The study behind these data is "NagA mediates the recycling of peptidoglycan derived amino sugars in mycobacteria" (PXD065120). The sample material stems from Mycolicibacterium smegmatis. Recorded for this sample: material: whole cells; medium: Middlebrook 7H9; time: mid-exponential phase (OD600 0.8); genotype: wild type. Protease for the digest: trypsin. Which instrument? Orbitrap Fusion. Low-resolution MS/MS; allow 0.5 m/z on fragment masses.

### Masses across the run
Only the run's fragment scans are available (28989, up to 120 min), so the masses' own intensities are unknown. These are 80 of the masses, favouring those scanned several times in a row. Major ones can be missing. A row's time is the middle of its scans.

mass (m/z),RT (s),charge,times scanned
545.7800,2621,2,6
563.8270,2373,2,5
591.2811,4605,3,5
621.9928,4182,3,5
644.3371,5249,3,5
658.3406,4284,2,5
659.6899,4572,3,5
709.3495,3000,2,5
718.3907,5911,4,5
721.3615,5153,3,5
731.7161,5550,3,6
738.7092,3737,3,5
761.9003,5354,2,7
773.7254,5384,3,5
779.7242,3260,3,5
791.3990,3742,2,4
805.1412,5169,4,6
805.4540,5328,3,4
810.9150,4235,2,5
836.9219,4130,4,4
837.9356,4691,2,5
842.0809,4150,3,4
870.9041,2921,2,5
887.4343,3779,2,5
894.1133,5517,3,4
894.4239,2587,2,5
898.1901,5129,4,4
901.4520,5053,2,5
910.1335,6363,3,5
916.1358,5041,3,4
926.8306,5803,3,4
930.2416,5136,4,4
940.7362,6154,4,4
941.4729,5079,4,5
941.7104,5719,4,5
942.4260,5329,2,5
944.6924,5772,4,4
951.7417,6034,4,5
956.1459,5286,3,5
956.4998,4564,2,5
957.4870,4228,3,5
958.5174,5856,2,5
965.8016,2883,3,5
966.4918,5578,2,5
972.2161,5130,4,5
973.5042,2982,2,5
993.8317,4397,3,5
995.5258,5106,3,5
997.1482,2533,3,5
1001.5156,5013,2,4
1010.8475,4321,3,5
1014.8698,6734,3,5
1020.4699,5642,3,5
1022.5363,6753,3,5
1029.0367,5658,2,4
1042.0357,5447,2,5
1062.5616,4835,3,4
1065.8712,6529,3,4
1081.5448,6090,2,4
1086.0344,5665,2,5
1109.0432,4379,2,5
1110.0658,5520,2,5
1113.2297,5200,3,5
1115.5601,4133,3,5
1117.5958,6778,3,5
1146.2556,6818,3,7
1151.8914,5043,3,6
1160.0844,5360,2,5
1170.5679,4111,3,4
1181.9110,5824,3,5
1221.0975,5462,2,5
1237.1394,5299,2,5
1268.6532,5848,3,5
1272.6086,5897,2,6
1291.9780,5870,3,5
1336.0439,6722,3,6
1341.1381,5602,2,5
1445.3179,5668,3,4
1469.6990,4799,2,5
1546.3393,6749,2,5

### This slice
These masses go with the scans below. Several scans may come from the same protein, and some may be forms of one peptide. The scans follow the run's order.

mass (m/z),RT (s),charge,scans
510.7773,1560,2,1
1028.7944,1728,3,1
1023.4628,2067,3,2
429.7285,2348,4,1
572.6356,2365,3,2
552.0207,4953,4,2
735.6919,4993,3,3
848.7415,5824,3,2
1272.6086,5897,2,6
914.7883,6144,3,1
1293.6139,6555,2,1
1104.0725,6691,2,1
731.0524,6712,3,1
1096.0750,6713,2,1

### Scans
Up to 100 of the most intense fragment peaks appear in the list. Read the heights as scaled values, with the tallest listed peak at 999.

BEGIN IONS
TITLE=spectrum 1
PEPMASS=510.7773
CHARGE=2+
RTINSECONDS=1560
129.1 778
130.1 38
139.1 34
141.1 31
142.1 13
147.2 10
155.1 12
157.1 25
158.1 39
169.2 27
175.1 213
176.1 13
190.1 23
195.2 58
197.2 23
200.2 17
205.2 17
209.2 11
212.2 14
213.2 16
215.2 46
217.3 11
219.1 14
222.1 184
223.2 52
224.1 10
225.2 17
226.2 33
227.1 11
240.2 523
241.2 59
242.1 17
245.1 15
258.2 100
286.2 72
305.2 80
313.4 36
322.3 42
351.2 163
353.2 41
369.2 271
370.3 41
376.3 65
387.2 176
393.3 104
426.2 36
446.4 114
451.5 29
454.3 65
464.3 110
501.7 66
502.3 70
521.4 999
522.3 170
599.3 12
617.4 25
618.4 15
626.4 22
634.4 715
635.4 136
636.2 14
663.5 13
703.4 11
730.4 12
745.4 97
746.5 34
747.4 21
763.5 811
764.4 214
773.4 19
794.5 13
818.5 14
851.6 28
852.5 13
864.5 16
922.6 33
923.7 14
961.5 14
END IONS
Putative IDs:
* EKEIGAAFR 99%
Marked peaks: 175.1 [y1] | 322.3 [y2] | 393.3 [y3] | 464.3 [y4] | 521.4 [y5] | 634.4 [y6] | 763.5 [y7] | 446.4 [y8²⁺] | 258.2 [b2] | 387.2 [b3] | 157.1 [y1-H2O] | 158.1 [y1-NH3] | 305.2 [y2-NH3] | 376.3 [y3-NH3] | 617.4 [y6-NH3] | 745.4 [y7-H2O] | 240.2 [b2-H2O] | 369.2 [b3-H2O] | 522.3 [y5 M+1] | 635.4 [y6 M+1] | 764.4 [y7 M+1]

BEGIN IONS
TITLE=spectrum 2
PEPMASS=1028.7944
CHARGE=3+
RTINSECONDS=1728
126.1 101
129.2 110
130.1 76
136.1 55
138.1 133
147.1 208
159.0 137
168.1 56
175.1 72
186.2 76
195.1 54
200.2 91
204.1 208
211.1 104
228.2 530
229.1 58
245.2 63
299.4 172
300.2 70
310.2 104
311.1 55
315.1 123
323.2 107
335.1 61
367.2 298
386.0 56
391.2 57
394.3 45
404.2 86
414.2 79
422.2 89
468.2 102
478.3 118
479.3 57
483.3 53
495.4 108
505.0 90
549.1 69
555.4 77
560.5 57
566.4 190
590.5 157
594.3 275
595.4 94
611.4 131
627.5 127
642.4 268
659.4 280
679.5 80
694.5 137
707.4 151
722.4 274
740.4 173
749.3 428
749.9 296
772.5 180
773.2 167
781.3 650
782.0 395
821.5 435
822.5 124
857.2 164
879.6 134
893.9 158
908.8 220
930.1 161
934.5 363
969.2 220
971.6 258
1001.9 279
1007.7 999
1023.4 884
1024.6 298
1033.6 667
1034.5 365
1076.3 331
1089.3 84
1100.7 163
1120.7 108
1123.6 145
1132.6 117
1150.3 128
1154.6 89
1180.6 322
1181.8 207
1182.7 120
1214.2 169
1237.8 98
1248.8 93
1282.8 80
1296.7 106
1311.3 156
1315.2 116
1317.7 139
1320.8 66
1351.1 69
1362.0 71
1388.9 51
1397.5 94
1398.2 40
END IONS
Putative IDs:
* VQATGHQVIWQC[Carbamidomethyl]DPM[Oxidation]HGNTHESSTGYK 99%
Marked peaks: 147.1 [y1] | 310.2 [y2] | 367.2 [y3] | 468.2 [y4] | 555.4 [y5] | 642.4 [y6] | 1123.6 [y10] | 1180.6 [y11] | 1317.7 [y12] | 659.4 [y12²⁺] | 781.3 [y14²⁺] | 1076.3 [y18²⁺] | 1132.6 [y19²⁺] | 228.2 [b2] | 594.3 [b6] | 722.4 [b7] | 821.5 [b8] | 934.5 [b9] | 1120.7 [b10] | 1248.8 [b11] | 1089.3 [b19²⁺] | 129.2 [y1-H2O] | 211.1 [b2-NH3] | 200.2 [a2] | 566.4 [a6] | 136.1 [Y immonium] | 159.0 [W immonium] | 595.4 [b6 M+1] | 822.5 [b8 M+1]

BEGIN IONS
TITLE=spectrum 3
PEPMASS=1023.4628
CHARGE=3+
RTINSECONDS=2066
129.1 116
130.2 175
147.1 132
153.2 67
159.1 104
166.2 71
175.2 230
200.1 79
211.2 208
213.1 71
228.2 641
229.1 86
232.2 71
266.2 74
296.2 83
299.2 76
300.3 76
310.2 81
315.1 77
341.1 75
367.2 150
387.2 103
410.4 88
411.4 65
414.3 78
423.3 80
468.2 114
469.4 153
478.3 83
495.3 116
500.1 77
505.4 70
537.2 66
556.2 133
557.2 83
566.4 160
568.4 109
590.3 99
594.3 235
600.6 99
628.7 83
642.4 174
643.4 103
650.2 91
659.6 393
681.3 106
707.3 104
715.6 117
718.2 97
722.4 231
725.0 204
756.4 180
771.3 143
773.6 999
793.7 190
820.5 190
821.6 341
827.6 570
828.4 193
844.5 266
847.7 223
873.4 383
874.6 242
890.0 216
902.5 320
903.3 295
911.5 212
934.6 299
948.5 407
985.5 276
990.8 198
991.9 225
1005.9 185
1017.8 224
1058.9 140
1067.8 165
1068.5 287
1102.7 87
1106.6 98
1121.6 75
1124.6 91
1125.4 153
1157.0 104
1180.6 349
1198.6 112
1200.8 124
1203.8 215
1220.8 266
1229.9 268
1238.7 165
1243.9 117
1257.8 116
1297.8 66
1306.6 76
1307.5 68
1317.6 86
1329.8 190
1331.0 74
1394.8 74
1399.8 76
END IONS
Relative to scan 2, this peptide measures about 15.99 Da lighter. Recurring here: that scan's y1, y2, y3, y4, y6, y11, y12 and y12²⁺. Shifted by that mass, divided by the ion's charge: that scan's y14²⁺ to 773.6, y19²⁺ to 1124.6.
Putative IDs:
* VQATGHQVIWQC[Carbamidomethyl]DPMHGNTHESSTGYK 99%
Marked peaks: 147.1 [y1] | 310.2 [y2] | 367.2 [y3] | 468.2 [y4] | 642.4 [y6] | 771.3 [y7] | 505.4 [y9²⁺] | 1180.6 [y11] | 1317.6 [y12] | 659.6 [y12²⁺] | 725.0 [y13²⁺] | 773.6 [y14²⁺] | 1124.6 [y19²⁺] | 1306.6 [y22²⁺] | 990.8 [y26³⁺] | 228.2 [b2] | 299.2 [b3] | 594.3 [b6] | 722.4 [b7] | 821.6 [b8] | 934.6 [b9] | 1257.8 [b22²⁺] | 129.1 [y1-H2O] | 130.2 [y1-NH3] | 1297.8 [y22-H2O²⁺] | 200.1 [a2] | 566.4 [a6] | 1017.8 [parent-H2O³⁺] | 159.1 [W immonium]

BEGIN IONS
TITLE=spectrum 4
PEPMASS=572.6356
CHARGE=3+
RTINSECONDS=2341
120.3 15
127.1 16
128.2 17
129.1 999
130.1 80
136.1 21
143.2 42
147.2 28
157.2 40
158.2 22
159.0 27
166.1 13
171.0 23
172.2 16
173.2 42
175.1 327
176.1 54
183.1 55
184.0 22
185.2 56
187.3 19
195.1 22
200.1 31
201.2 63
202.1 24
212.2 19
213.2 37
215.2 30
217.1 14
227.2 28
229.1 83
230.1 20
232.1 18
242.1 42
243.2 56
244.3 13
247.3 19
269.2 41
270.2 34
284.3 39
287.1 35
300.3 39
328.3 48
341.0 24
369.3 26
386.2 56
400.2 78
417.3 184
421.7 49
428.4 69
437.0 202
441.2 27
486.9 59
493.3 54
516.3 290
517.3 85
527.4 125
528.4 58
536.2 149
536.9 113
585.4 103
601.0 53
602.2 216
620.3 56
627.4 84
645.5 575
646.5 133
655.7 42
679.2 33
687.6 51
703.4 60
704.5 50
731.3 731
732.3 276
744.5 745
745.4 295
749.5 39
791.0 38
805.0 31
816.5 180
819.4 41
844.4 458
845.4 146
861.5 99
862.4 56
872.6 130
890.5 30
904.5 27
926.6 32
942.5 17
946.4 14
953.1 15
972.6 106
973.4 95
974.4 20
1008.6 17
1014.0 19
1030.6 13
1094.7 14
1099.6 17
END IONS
Putative IDs:
* NDRTDEIKVEVLER 99%
Marked peaks: 175.1 [y1] | 417.3 [y3] | 516.3 [y4] | 645.5 [y5] | 744.5 [y6] | 872.6 [y7] | 437.0 [y7²⁺] | 493.3 [y8²⁺] | 386.2 [b3] | 602.2 [b5] | 731.3 [b6] | 844.4 [b7] | 972.6 [b8] | 486.9 [b8²⁺] | 536.2 [b9²⁺] | 601.0 [b10²⁺] | 287.1 [y2-NH3] | 400.2 [y3-NH3] | 627.4 [y5-H2O] | 527.4 [b9-H2O²⁺] | 517.3 [y4 M+1] | 646.5 [y5 M+1] | 732.3 [b6 M+1] | 745.4 [y6 M+1] | 845.4 [b7 M+1]

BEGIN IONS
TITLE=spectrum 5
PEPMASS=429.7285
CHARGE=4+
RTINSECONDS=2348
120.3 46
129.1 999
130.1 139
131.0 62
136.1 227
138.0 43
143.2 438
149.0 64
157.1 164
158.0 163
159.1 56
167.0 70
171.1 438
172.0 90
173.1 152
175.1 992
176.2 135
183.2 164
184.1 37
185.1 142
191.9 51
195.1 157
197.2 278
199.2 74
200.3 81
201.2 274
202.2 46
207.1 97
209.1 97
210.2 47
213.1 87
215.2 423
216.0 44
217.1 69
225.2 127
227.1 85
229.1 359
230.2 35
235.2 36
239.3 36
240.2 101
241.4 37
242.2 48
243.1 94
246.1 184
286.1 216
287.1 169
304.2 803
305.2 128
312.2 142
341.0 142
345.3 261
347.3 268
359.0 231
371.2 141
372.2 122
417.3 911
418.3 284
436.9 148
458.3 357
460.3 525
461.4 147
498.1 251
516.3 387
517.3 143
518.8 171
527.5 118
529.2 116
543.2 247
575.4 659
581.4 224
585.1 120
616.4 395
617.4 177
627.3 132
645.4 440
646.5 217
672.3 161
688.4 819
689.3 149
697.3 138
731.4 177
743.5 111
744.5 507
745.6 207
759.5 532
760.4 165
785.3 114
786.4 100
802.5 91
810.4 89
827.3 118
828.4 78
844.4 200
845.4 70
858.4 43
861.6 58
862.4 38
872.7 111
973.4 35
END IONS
Same neutral mass as scan 4, in a different charge state and at about the same time. Shared peaks include that scan's b6, b7, y1, y3, y4, y5, y6 and y7²⁺.
Putative IDs:
* NDRTDEIKVEVLER 99%
Marked peaks: 175.1 [y1] | 304.2 [y2] | 417.3 [y3] | 516.3 [y4] | 645.4 [y5] | 744.5 [y6] | 436.9 [y7²⁺] | 230.2 [b2] | 731.4 [b6] | 844.4 [b7] | 213.1 [b2-NH3] | 527.5 [b9-H2O²⁺] | 418.3 [y3 M+1] | 517.3 [y4 M+1] | 646.5 [y5 M+1] | 745.6 [y6 M+1] | 845.4 [b7 M+1]

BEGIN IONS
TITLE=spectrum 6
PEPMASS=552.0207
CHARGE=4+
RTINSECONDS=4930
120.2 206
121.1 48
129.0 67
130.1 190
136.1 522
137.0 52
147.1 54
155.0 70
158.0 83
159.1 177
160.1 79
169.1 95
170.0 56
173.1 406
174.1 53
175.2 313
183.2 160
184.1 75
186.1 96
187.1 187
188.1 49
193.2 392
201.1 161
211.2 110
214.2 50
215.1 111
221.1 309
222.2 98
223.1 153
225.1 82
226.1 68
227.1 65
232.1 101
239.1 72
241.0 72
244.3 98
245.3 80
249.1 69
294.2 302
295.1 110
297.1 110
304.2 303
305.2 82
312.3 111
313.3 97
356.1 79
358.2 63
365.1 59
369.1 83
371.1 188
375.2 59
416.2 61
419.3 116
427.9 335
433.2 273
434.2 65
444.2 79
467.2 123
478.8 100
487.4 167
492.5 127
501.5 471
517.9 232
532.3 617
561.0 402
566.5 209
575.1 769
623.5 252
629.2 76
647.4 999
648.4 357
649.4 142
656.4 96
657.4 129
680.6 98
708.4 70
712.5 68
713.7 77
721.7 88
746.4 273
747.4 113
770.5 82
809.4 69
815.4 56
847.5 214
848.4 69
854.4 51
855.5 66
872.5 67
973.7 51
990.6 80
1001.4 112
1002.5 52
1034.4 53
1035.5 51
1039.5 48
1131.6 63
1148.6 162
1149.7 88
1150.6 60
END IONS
Putative IDs:
* NPKDHFDFFPLTVDVEER 99%
Marked peaks: 175.2 [y1] | 304.2 [y2] | 433.2 [y3] | 532.3 [y4] | 647.4 [y5] | 746.4 [y6] | 847.5 [y7] | 854.4 [b7] | 427.9 [b7²⁺] | 1001.4 [b8] | 501.5 [b8²⁺] | 1148.6 [b9] | 575.1 [b9²⁺] | 623.5 [b10²⁺] | 1039.5 [y9-H2O] | 1131.6 [b9-NH3] | 312.3 [a3] | 120.2 [F immonium] | 434.2 [y3 M+1] | 648.4 [y5 M+1] | 747.4 [y6 M+1] | 848.4 [y7 M+1] | 1002.5 [b8 M+1] | 1149.7 [b9 M+1]

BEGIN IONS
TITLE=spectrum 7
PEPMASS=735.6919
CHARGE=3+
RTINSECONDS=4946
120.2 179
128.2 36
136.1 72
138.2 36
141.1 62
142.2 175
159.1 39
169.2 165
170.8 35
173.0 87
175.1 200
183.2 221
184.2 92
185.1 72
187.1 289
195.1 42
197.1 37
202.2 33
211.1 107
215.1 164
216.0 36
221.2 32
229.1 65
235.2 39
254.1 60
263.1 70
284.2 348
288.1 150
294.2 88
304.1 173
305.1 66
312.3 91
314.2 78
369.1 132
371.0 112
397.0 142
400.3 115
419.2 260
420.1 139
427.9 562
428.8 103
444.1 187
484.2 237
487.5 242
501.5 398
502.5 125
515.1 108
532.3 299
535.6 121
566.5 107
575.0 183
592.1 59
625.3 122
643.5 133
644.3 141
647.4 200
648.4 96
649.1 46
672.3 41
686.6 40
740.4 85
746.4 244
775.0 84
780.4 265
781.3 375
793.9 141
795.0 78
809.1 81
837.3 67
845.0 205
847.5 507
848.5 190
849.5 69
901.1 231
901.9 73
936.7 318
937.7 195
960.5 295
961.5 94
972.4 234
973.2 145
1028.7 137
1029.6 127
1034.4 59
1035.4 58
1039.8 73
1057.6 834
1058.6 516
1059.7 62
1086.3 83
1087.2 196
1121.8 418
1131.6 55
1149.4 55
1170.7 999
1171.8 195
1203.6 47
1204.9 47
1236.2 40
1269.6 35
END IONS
Same neutral mass as scan 6, at another charge and at about the same time. The peaks in common include that scan's b8²⁺, b9²⁺, y1, y2, y4, y5, y6 and y7.
Putative IDs:
* NPKDHFDFFPLTVDVEER 99%
Marked peaks: 175.1 [y1] | 304.1 [y2] | 532.3 [y4] | 647.4 [y5] | 746.4 [y6] | 847.5 [y7] | 960.5 [y8] | 1057.6 [y9] | 170.8 [b3²⁺] | 427.9 [b7²⁺] | 501.5 [b8²⁺] | 575.0 [b9²⁺] | 487.5 [b12³⁺] | 195.1 [b2-NH3] | 312.3 [a3] | 120.2 [F immonium] | 648.4 [y5 M+1] | 848.5 [y7 M+1] | 961.5 [y8 M+1] | 1058.6 [y9 M+1]

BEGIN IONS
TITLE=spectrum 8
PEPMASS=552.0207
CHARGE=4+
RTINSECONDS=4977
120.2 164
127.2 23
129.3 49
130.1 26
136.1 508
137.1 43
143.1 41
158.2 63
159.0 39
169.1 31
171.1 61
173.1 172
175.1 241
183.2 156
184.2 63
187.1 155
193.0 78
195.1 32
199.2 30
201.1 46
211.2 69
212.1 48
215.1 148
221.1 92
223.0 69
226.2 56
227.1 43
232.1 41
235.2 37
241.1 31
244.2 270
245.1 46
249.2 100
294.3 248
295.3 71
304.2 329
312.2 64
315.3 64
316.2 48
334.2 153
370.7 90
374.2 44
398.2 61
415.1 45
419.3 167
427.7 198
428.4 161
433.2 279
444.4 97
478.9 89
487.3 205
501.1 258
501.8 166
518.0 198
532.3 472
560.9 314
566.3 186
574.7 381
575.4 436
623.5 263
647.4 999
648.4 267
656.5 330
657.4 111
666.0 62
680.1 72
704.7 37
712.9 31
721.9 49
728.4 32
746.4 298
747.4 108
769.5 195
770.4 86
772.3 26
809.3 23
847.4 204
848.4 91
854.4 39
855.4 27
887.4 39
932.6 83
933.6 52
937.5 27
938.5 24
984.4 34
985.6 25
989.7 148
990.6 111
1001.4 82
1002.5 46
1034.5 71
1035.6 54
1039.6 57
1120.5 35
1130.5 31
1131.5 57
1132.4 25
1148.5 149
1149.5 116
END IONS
The same precursor as scan 6. Recurring here: that scan's b10²⁺, y1, y2, y3, y4, y5, y6 and y7.
Putative IDs:
* NPKDHFDFFPLTVDVEER 99%
Marked peaks: 175.1 [y1] | 304.2 [y2] | 433.2 [y3] | 532.3 [y4] | 647.4 [y5] | 746.4 [y6] | 847.4 [y7] | 854.4 [b7] | 427.7 [b7²⁺] | 1001.4 [b8] | 1148.5 [b9] | 574.7 [b9²⁺] | 623.5 [b10²⁺] | 487.3 [b12³⁺] | 158.2 [y1-NH3] | 728.4 [y6-H2O] | 1039.6 [y9-H2O] | 195.1 [b2-NH3] | 984.4 [b8-NH3] | 1130.5 [b9-H2O] | 1131.5 [b9-NH3] | 312.2 [a3] | 120.2 [F immonium] | 648.4 [y5 M+1] | 747.4 [y6 M+1] | 848.4 [y7 M+1] | 855.4 [b7 M+1] | 985.6 [b8-NH3 M+1] | 1002.5 [b8 M+1] | 1132.4 [b9-NH3 M+1] | 1149.5 [b9 M+1]

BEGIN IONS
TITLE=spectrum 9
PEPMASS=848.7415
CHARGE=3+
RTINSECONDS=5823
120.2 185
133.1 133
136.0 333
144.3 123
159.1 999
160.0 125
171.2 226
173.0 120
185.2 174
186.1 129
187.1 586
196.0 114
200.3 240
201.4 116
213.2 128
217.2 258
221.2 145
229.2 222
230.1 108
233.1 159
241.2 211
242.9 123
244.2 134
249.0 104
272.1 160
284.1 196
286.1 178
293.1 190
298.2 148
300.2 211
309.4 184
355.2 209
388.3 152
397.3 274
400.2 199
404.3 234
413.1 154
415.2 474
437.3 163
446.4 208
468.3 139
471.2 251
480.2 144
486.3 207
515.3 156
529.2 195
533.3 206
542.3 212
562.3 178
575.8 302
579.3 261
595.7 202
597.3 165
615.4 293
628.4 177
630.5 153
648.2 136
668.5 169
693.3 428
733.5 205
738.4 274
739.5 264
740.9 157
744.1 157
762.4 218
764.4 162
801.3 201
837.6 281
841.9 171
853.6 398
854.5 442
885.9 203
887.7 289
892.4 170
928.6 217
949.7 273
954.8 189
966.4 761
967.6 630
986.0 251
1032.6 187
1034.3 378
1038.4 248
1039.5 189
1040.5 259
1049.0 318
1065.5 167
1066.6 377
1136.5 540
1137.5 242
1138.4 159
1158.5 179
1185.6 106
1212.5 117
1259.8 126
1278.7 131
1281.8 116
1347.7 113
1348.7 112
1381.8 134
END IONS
Putative IDs:
* SVVELEDGVYESTAVIDNGSFGTR 90%
Marked peaks: 480.2 [y4] | 738.4 [y7] | 966.4 [y9] | 1065.5 [y10] | 533.3 [y10²⁺] | 1136.5 [y11] | 187.1 [b2] | 286.1 [b3] | 415.2 [b4] | 1185.6 [b23²⁺] | 837.6 [b16-H2O²⁺] | 159.1 [a2] | 120.2 [F immonium] | 136.0 [Y immonium] | 1137.5 [y11 M+1]

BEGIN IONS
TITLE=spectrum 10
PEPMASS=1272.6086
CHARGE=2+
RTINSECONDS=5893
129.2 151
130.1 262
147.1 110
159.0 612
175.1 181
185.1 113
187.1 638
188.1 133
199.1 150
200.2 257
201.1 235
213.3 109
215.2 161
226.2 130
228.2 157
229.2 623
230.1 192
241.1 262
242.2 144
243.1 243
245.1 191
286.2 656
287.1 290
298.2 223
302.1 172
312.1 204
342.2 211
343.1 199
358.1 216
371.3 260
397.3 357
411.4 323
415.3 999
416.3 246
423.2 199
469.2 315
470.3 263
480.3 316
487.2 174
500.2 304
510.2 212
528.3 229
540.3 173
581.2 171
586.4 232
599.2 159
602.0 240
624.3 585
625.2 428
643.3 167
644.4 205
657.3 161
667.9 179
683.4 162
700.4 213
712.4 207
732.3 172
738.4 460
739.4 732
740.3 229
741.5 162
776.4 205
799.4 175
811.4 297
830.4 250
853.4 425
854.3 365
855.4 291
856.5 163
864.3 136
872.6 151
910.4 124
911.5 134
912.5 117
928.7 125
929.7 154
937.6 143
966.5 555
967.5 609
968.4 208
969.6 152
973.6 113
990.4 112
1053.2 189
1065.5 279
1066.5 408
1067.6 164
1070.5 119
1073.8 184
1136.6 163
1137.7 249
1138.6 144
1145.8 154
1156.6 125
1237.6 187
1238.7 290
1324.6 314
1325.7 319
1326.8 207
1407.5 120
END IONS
The same neutral mass as scan 9, at another charge. Shared peaks include scan 9's b2, b3, b4, y4, y7, y9 and y11.
Putative IDs:
* SVVELEDGVYESTAVIDNGSFGTR 99%
Marked peaks: 175.1 [y1] | 480.3 [y4] | 624.3 [y6] | 738.4 [y7] | 853.4 [y8] | 966.5 [y9] | 1136.6 [y11] | 1237.6 [y12] | 1324.6 [y13] | 187.1 [b2] | 286.2 [b3] | 415.3 [b4] | 528.3 [b5] | 657.3 [b6] | 397.3 [b4-H2O] | 811.4 [b8-H2O] | 910.4 [b9-H2O] | 159.0 [a2] | 1065.5 [y10 or y20²⁺] | 416.3 [b4 M+1] | 1325.7 [y13 M+1]

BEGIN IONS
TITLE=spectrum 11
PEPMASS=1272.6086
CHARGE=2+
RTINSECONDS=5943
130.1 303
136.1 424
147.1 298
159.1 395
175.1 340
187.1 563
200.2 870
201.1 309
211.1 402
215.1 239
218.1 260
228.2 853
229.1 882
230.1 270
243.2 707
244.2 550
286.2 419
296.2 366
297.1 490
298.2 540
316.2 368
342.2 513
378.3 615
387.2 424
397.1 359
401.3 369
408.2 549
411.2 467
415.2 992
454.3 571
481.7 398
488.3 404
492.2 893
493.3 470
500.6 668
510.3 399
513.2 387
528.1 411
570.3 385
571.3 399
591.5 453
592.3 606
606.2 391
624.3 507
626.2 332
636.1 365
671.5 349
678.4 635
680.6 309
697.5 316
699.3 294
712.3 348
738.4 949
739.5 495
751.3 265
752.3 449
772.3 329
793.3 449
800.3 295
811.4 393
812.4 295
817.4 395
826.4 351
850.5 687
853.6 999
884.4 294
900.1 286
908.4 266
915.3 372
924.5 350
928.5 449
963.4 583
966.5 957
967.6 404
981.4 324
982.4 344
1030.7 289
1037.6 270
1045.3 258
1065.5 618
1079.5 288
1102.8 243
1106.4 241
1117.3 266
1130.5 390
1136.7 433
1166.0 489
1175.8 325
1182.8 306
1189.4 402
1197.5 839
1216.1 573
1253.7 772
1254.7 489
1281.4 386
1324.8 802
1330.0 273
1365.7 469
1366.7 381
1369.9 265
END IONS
Same precursor as scan 10. Recurring here: that scan's b2, b3, b4, y1, y6, y7, y9 and y11.
Putative IDs:
* SVVELEDGVYESTAVIDNGSFGTR 99%
Marked peaks: 175.1 [y1] | 624.3 [y6] | 738.4 [y7] | 966.5 [y9] | 1136.7 [y11] | 187.1 [b2] | 286.2 [b3] | 415.2 [b4] | 772.3 [b7] | 928.5 [b9] | 510.3 [b5-H2O] | 811.4 [b8-H2O] | 159.1 [a2] | 1065.5 [y10 or y20²⁺] | 136.1 [Y immonium] | 739.5 [y7 M+1] | 967.6 [y9 M+1]

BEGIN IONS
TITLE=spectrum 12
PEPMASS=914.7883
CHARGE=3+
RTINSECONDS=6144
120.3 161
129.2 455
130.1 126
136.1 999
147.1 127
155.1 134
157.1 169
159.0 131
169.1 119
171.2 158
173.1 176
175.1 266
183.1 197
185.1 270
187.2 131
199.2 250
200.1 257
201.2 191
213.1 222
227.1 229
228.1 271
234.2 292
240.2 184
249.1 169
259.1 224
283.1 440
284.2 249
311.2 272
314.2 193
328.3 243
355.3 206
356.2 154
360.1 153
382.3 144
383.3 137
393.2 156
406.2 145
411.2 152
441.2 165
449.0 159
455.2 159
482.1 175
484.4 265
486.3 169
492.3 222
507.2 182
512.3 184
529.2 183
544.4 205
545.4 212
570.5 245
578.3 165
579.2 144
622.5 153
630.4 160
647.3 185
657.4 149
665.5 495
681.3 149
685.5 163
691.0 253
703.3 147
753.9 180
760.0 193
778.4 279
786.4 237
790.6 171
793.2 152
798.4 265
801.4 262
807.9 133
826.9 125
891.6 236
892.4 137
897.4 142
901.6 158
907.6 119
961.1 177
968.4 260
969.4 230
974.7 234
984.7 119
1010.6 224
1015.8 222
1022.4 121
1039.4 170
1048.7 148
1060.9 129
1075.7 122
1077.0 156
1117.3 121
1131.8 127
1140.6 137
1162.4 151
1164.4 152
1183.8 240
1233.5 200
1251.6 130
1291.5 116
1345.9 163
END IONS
Putative IDs:
* LAQQAAGSAVAYLDDETM[Oxidation]LLSATTASK 99%
Marked peaks: 147.1 [y1] | 234.2 [y2] | 406.2 [y4] | 507.2 [y5] | 578.3 [y6] | 665.5 [y7] | 778.4 [y8] | 891.6 [y9] | 185.1 [b2] | 441.2 [b4] | 512.3 [b5] | 798.4 [b9] | 897.4 [b10] | 968.4 [b11] | 1039.4 [b20²⁺] | 129.2 [y1-H2O] | 647.3 [y7-H2O] | 136.1 [Y immonium] | 892.4 [y9 M+1]

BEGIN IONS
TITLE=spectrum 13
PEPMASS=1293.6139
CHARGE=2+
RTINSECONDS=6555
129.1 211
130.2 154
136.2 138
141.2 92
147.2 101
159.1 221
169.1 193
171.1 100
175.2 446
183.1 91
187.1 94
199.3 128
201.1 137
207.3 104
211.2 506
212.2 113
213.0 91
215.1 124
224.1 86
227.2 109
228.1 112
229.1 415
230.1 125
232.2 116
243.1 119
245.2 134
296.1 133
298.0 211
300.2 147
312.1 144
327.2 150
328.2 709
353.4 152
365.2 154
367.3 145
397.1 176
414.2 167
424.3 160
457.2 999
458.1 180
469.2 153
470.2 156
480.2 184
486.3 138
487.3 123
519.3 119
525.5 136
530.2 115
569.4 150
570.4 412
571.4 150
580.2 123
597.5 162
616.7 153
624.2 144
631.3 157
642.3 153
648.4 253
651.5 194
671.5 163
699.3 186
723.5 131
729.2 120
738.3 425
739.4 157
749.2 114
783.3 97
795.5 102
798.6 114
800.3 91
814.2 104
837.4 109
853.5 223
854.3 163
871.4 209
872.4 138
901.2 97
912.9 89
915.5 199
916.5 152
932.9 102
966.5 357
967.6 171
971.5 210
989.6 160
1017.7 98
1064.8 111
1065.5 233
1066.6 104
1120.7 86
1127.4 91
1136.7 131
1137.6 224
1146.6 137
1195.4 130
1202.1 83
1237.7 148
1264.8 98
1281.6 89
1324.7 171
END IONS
Compared with scan 9, this peptide measures about 42.01 Da heavier. Recurring here: that scan's y4, y7, y9, y10 and y11. Moved by the same mass: that scan's b2 to 229.1, b3 to 328.2, b4 to 457.2.
Putative IDs:
* [Acetyl]-SVVELEDGVYESTAVIDNGSFGTR 99%
Marked peaks: 175.2 [y1] | 480.2 [y4] | 624.2 [y6] | 738.3 [y7] | 966.5 [y9] | 1065.5 [y10] | 1136.7 [y11] | 1237.7 [y12] | 1324.7 [y13] | 229.1 [b2] | 328.2 [b3] | 457.2 [b4] | 570.4 [b5] | 699.3 [b6] | 871.4 [b8] | 211.2 [b2-H2O] | 201.1 [a2] | 300.2 [a3] | 853.5 [y8 or b8-H2O] | 136.2 [Y immonium] | 458.1 [b4 M+1] | 571.4 [b5 M+1] | 739.4 [y7 M+1] | 872.4 [b8 M+1] | 967.6 [y9 M+1] | 1066.6 [y10 M+1]

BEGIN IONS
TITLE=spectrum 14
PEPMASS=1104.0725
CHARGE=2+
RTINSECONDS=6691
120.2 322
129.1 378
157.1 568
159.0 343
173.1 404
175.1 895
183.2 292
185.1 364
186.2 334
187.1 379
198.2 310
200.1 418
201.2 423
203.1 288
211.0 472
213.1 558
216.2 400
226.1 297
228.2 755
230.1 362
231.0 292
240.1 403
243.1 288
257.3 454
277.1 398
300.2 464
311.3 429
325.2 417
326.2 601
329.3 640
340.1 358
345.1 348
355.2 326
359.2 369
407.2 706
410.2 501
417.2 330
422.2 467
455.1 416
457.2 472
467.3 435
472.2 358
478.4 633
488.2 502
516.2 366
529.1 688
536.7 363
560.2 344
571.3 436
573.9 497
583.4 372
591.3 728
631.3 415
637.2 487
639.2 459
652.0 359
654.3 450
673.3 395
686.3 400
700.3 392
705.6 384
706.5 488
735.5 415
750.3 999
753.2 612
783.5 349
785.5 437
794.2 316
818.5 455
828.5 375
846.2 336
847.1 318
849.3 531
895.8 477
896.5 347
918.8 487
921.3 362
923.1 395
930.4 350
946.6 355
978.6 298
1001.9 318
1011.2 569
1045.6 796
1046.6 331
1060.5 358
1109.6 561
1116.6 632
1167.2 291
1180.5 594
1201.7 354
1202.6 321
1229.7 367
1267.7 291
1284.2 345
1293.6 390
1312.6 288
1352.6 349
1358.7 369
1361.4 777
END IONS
Putative IDs:
* LNTQQSLELAFLVAEM[Oxidation]LRD 99%
Marked peaks: 750.3 [y6] | 849.3 [y7] | 1109.6 [y9] | 1180.5 [y10] | 1293.6 [y11] | 228.2 [b2] | 329.3 [b3] | 457.2 [b4] | 785.5 [b7] | 1358.7 [b12] | 896.5 [b8-H2O] | 200.1 [a2] | 120.2 [F immonium]

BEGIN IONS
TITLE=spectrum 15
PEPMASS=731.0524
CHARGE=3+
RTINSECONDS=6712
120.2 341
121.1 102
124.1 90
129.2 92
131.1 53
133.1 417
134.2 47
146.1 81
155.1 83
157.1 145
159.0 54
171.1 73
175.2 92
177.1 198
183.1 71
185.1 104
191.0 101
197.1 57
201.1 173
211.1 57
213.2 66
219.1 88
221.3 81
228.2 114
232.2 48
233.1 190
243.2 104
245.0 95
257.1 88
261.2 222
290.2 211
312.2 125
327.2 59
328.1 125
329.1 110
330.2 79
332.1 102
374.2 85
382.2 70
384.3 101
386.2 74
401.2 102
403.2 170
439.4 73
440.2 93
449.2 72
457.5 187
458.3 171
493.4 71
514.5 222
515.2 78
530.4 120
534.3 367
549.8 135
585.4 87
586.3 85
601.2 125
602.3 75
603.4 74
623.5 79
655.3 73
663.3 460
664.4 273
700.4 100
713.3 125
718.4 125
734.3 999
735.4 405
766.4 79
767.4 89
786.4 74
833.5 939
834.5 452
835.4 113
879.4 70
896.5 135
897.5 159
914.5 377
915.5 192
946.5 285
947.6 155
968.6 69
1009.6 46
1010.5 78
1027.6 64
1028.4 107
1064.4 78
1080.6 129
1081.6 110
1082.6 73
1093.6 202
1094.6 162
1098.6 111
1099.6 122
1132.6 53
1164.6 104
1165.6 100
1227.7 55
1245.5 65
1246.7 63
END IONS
Compared with scan 14, the neutral mass is about 16.00 Da lighter. The peaks in common include scan 14's b2. Moved by the same mass: scan 14's y6 to 734.3, y7 to 833.5, y9 to 1093.6, y10 to 1164.6.
Putative IDs:
* LNTQQSLELAFLVAEMLRD 99%
Marked peaks: 290.2 [y2] | 403.2 [y3] | 534.3 [y4] | 663.3 [y5] | 734.3 [y6] | 833.5 [y7] | 946.5 [y8] | 1093.6 [y9] | 1164.6 [y10] | 228.2 [b2] | 585.4 [b5] | 914.5 [b8] | 1027.6 [b9] | 514.5 [b9²⁺] | 1098.6 [b10] | 549.8 [b10²⁺] | 1245.5 [b11] | 623.5 [b11²⁺] | 386.2 [y3-NH3] | 211.1 [b2-NH3] | 312.2 [b3-NH3] | 655.3 [b6-NH3] | 767.4 [b7-H2O] | 896.5 [b8-H2O] | 1009.6 [b9-H2O] | 1010.5 [b9-NH3] | 1080.6 [b10-H2O] | 1227.7 [b11-H2O] | 120.2 [F immonium] | 735.4 [y6 M+1] | 834.5 [y7 M+1] | 915.5 [b8 M+1] | 947.6 [y8 M+1] | 1081.6 [b10-H2O M+1] | 1094.6 [y9 M+1] | 1246.7 [b11 M+1]

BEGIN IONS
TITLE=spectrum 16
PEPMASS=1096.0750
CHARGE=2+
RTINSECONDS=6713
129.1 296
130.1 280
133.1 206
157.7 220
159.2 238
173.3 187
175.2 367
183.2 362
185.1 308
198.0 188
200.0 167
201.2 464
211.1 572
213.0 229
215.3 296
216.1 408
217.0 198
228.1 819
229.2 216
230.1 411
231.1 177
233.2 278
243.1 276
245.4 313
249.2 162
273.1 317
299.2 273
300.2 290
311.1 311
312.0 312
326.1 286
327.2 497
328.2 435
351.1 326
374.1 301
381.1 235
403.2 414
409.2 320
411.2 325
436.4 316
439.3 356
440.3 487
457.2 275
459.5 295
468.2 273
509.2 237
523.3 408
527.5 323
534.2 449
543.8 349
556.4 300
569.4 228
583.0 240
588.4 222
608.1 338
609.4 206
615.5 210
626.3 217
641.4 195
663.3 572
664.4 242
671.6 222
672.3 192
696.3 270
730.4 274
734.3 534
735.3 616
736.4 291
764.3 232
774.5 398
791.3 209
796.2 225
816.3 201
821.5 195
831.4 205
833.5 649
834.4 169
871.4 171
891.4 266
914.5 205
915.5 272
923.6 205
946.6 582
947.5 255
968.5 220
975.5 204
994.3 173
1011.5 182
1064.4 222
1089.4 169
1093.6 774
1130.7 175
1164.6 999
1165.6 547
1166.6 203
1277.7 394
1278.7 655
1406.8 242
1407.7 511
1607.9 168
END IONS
Same neutral mass as scan 15, in a different charge state and at about the same time. The peaks in common include that scan's y3, y4, y5, y6, y7, y8, y9 and y10.
Putative IDs:
* LNTQQSLELAFLVAEMLRD 99%
Marked peaks: 403.2 [y3] | 534.2 [y4] | 663.3 [y5] | 734.3 [y6] | 833.5 [y7] | 946.6 [y8] | 1093.6 [y9] | 1164.6 [y10] | 583.0 [y10²⁺] | 1277.7 [y11] | 1406.8 [y12] | 228.1 [b2] | 457.2 [b4] | 672.3 [b6] | 914.5 [b8] | 816.3 [y7-NH3] | 211.1 [b2-NH3] | 311.1 [b3-H2O] | 439.3 [b4-H2O] | 440.3 [b4-NH3] | 664.4 [y5 M+1] | 834.4 [y7 M+1] | 947.5 [y8 M+1] | 1165.6 [y10 M+1]

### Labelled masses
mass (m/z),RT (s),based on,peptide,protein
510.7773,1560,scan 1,EKEIGAAFR,pnp
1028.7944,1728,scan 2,VQATGHQVIWQC[Carbamidomethyl]DPM[Oxidation]HGNTHESSTGYK,aroG
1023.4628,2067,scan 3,VQATGHQVIWQC[Carbamidomethyl]DPMHGNTHESSTGYK,aroG
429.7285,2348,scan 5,NDRTDEIKVEVLER,pnp
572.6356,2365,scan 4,NDRTDEIKVEVLER,pnp
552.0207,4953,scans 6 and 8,NPKDHFDFFPLTVDVEER,pnp
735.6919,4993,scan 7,NPKDHFDFFPLTVDVEER,pnp
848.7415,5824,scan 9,SVVELEDGVYESTAVIDNGSFGTR,pnp
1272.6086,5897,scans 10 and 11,SVVELEDGVYESTAVIDNGSFGTR,pnp
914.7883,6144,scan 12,LAQQAAGSAVAYLDDETM[Oxidation]LLSATTASK,pnp
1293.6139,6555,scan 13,[Acetyl]-SVVELEDGVYESTAVIDNGSFGTR,pnp
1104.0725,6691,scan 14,LNTQQSLELAFLVAEM[Oxidation]LRD,aroG
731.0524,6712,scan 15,LNTQQSLELAFLVAEMLRD,aroG
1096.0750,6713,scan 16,LNTQQSLELAFLVAEMLRD,aroG

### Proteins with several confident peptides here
- Scans 1, 4, 5, 6, 7, 8, 9, 10, 11, 12 and 13: 5 peptides of Polyribonucleotide nucleotidyltransferase (pnp, A0QVQ5). These scans cover residues 2-25, 34-78, 300-313 and 322-330 of its 763 residues.
- Scans 2, 3, 14, 15 and 16: 2 peptides of Phospho-2-dehydro-3-deoxyheptonate aldolase AroG (aroG, A0R033). These scans cover residues 356-382 and 446-464 of its 464 residues.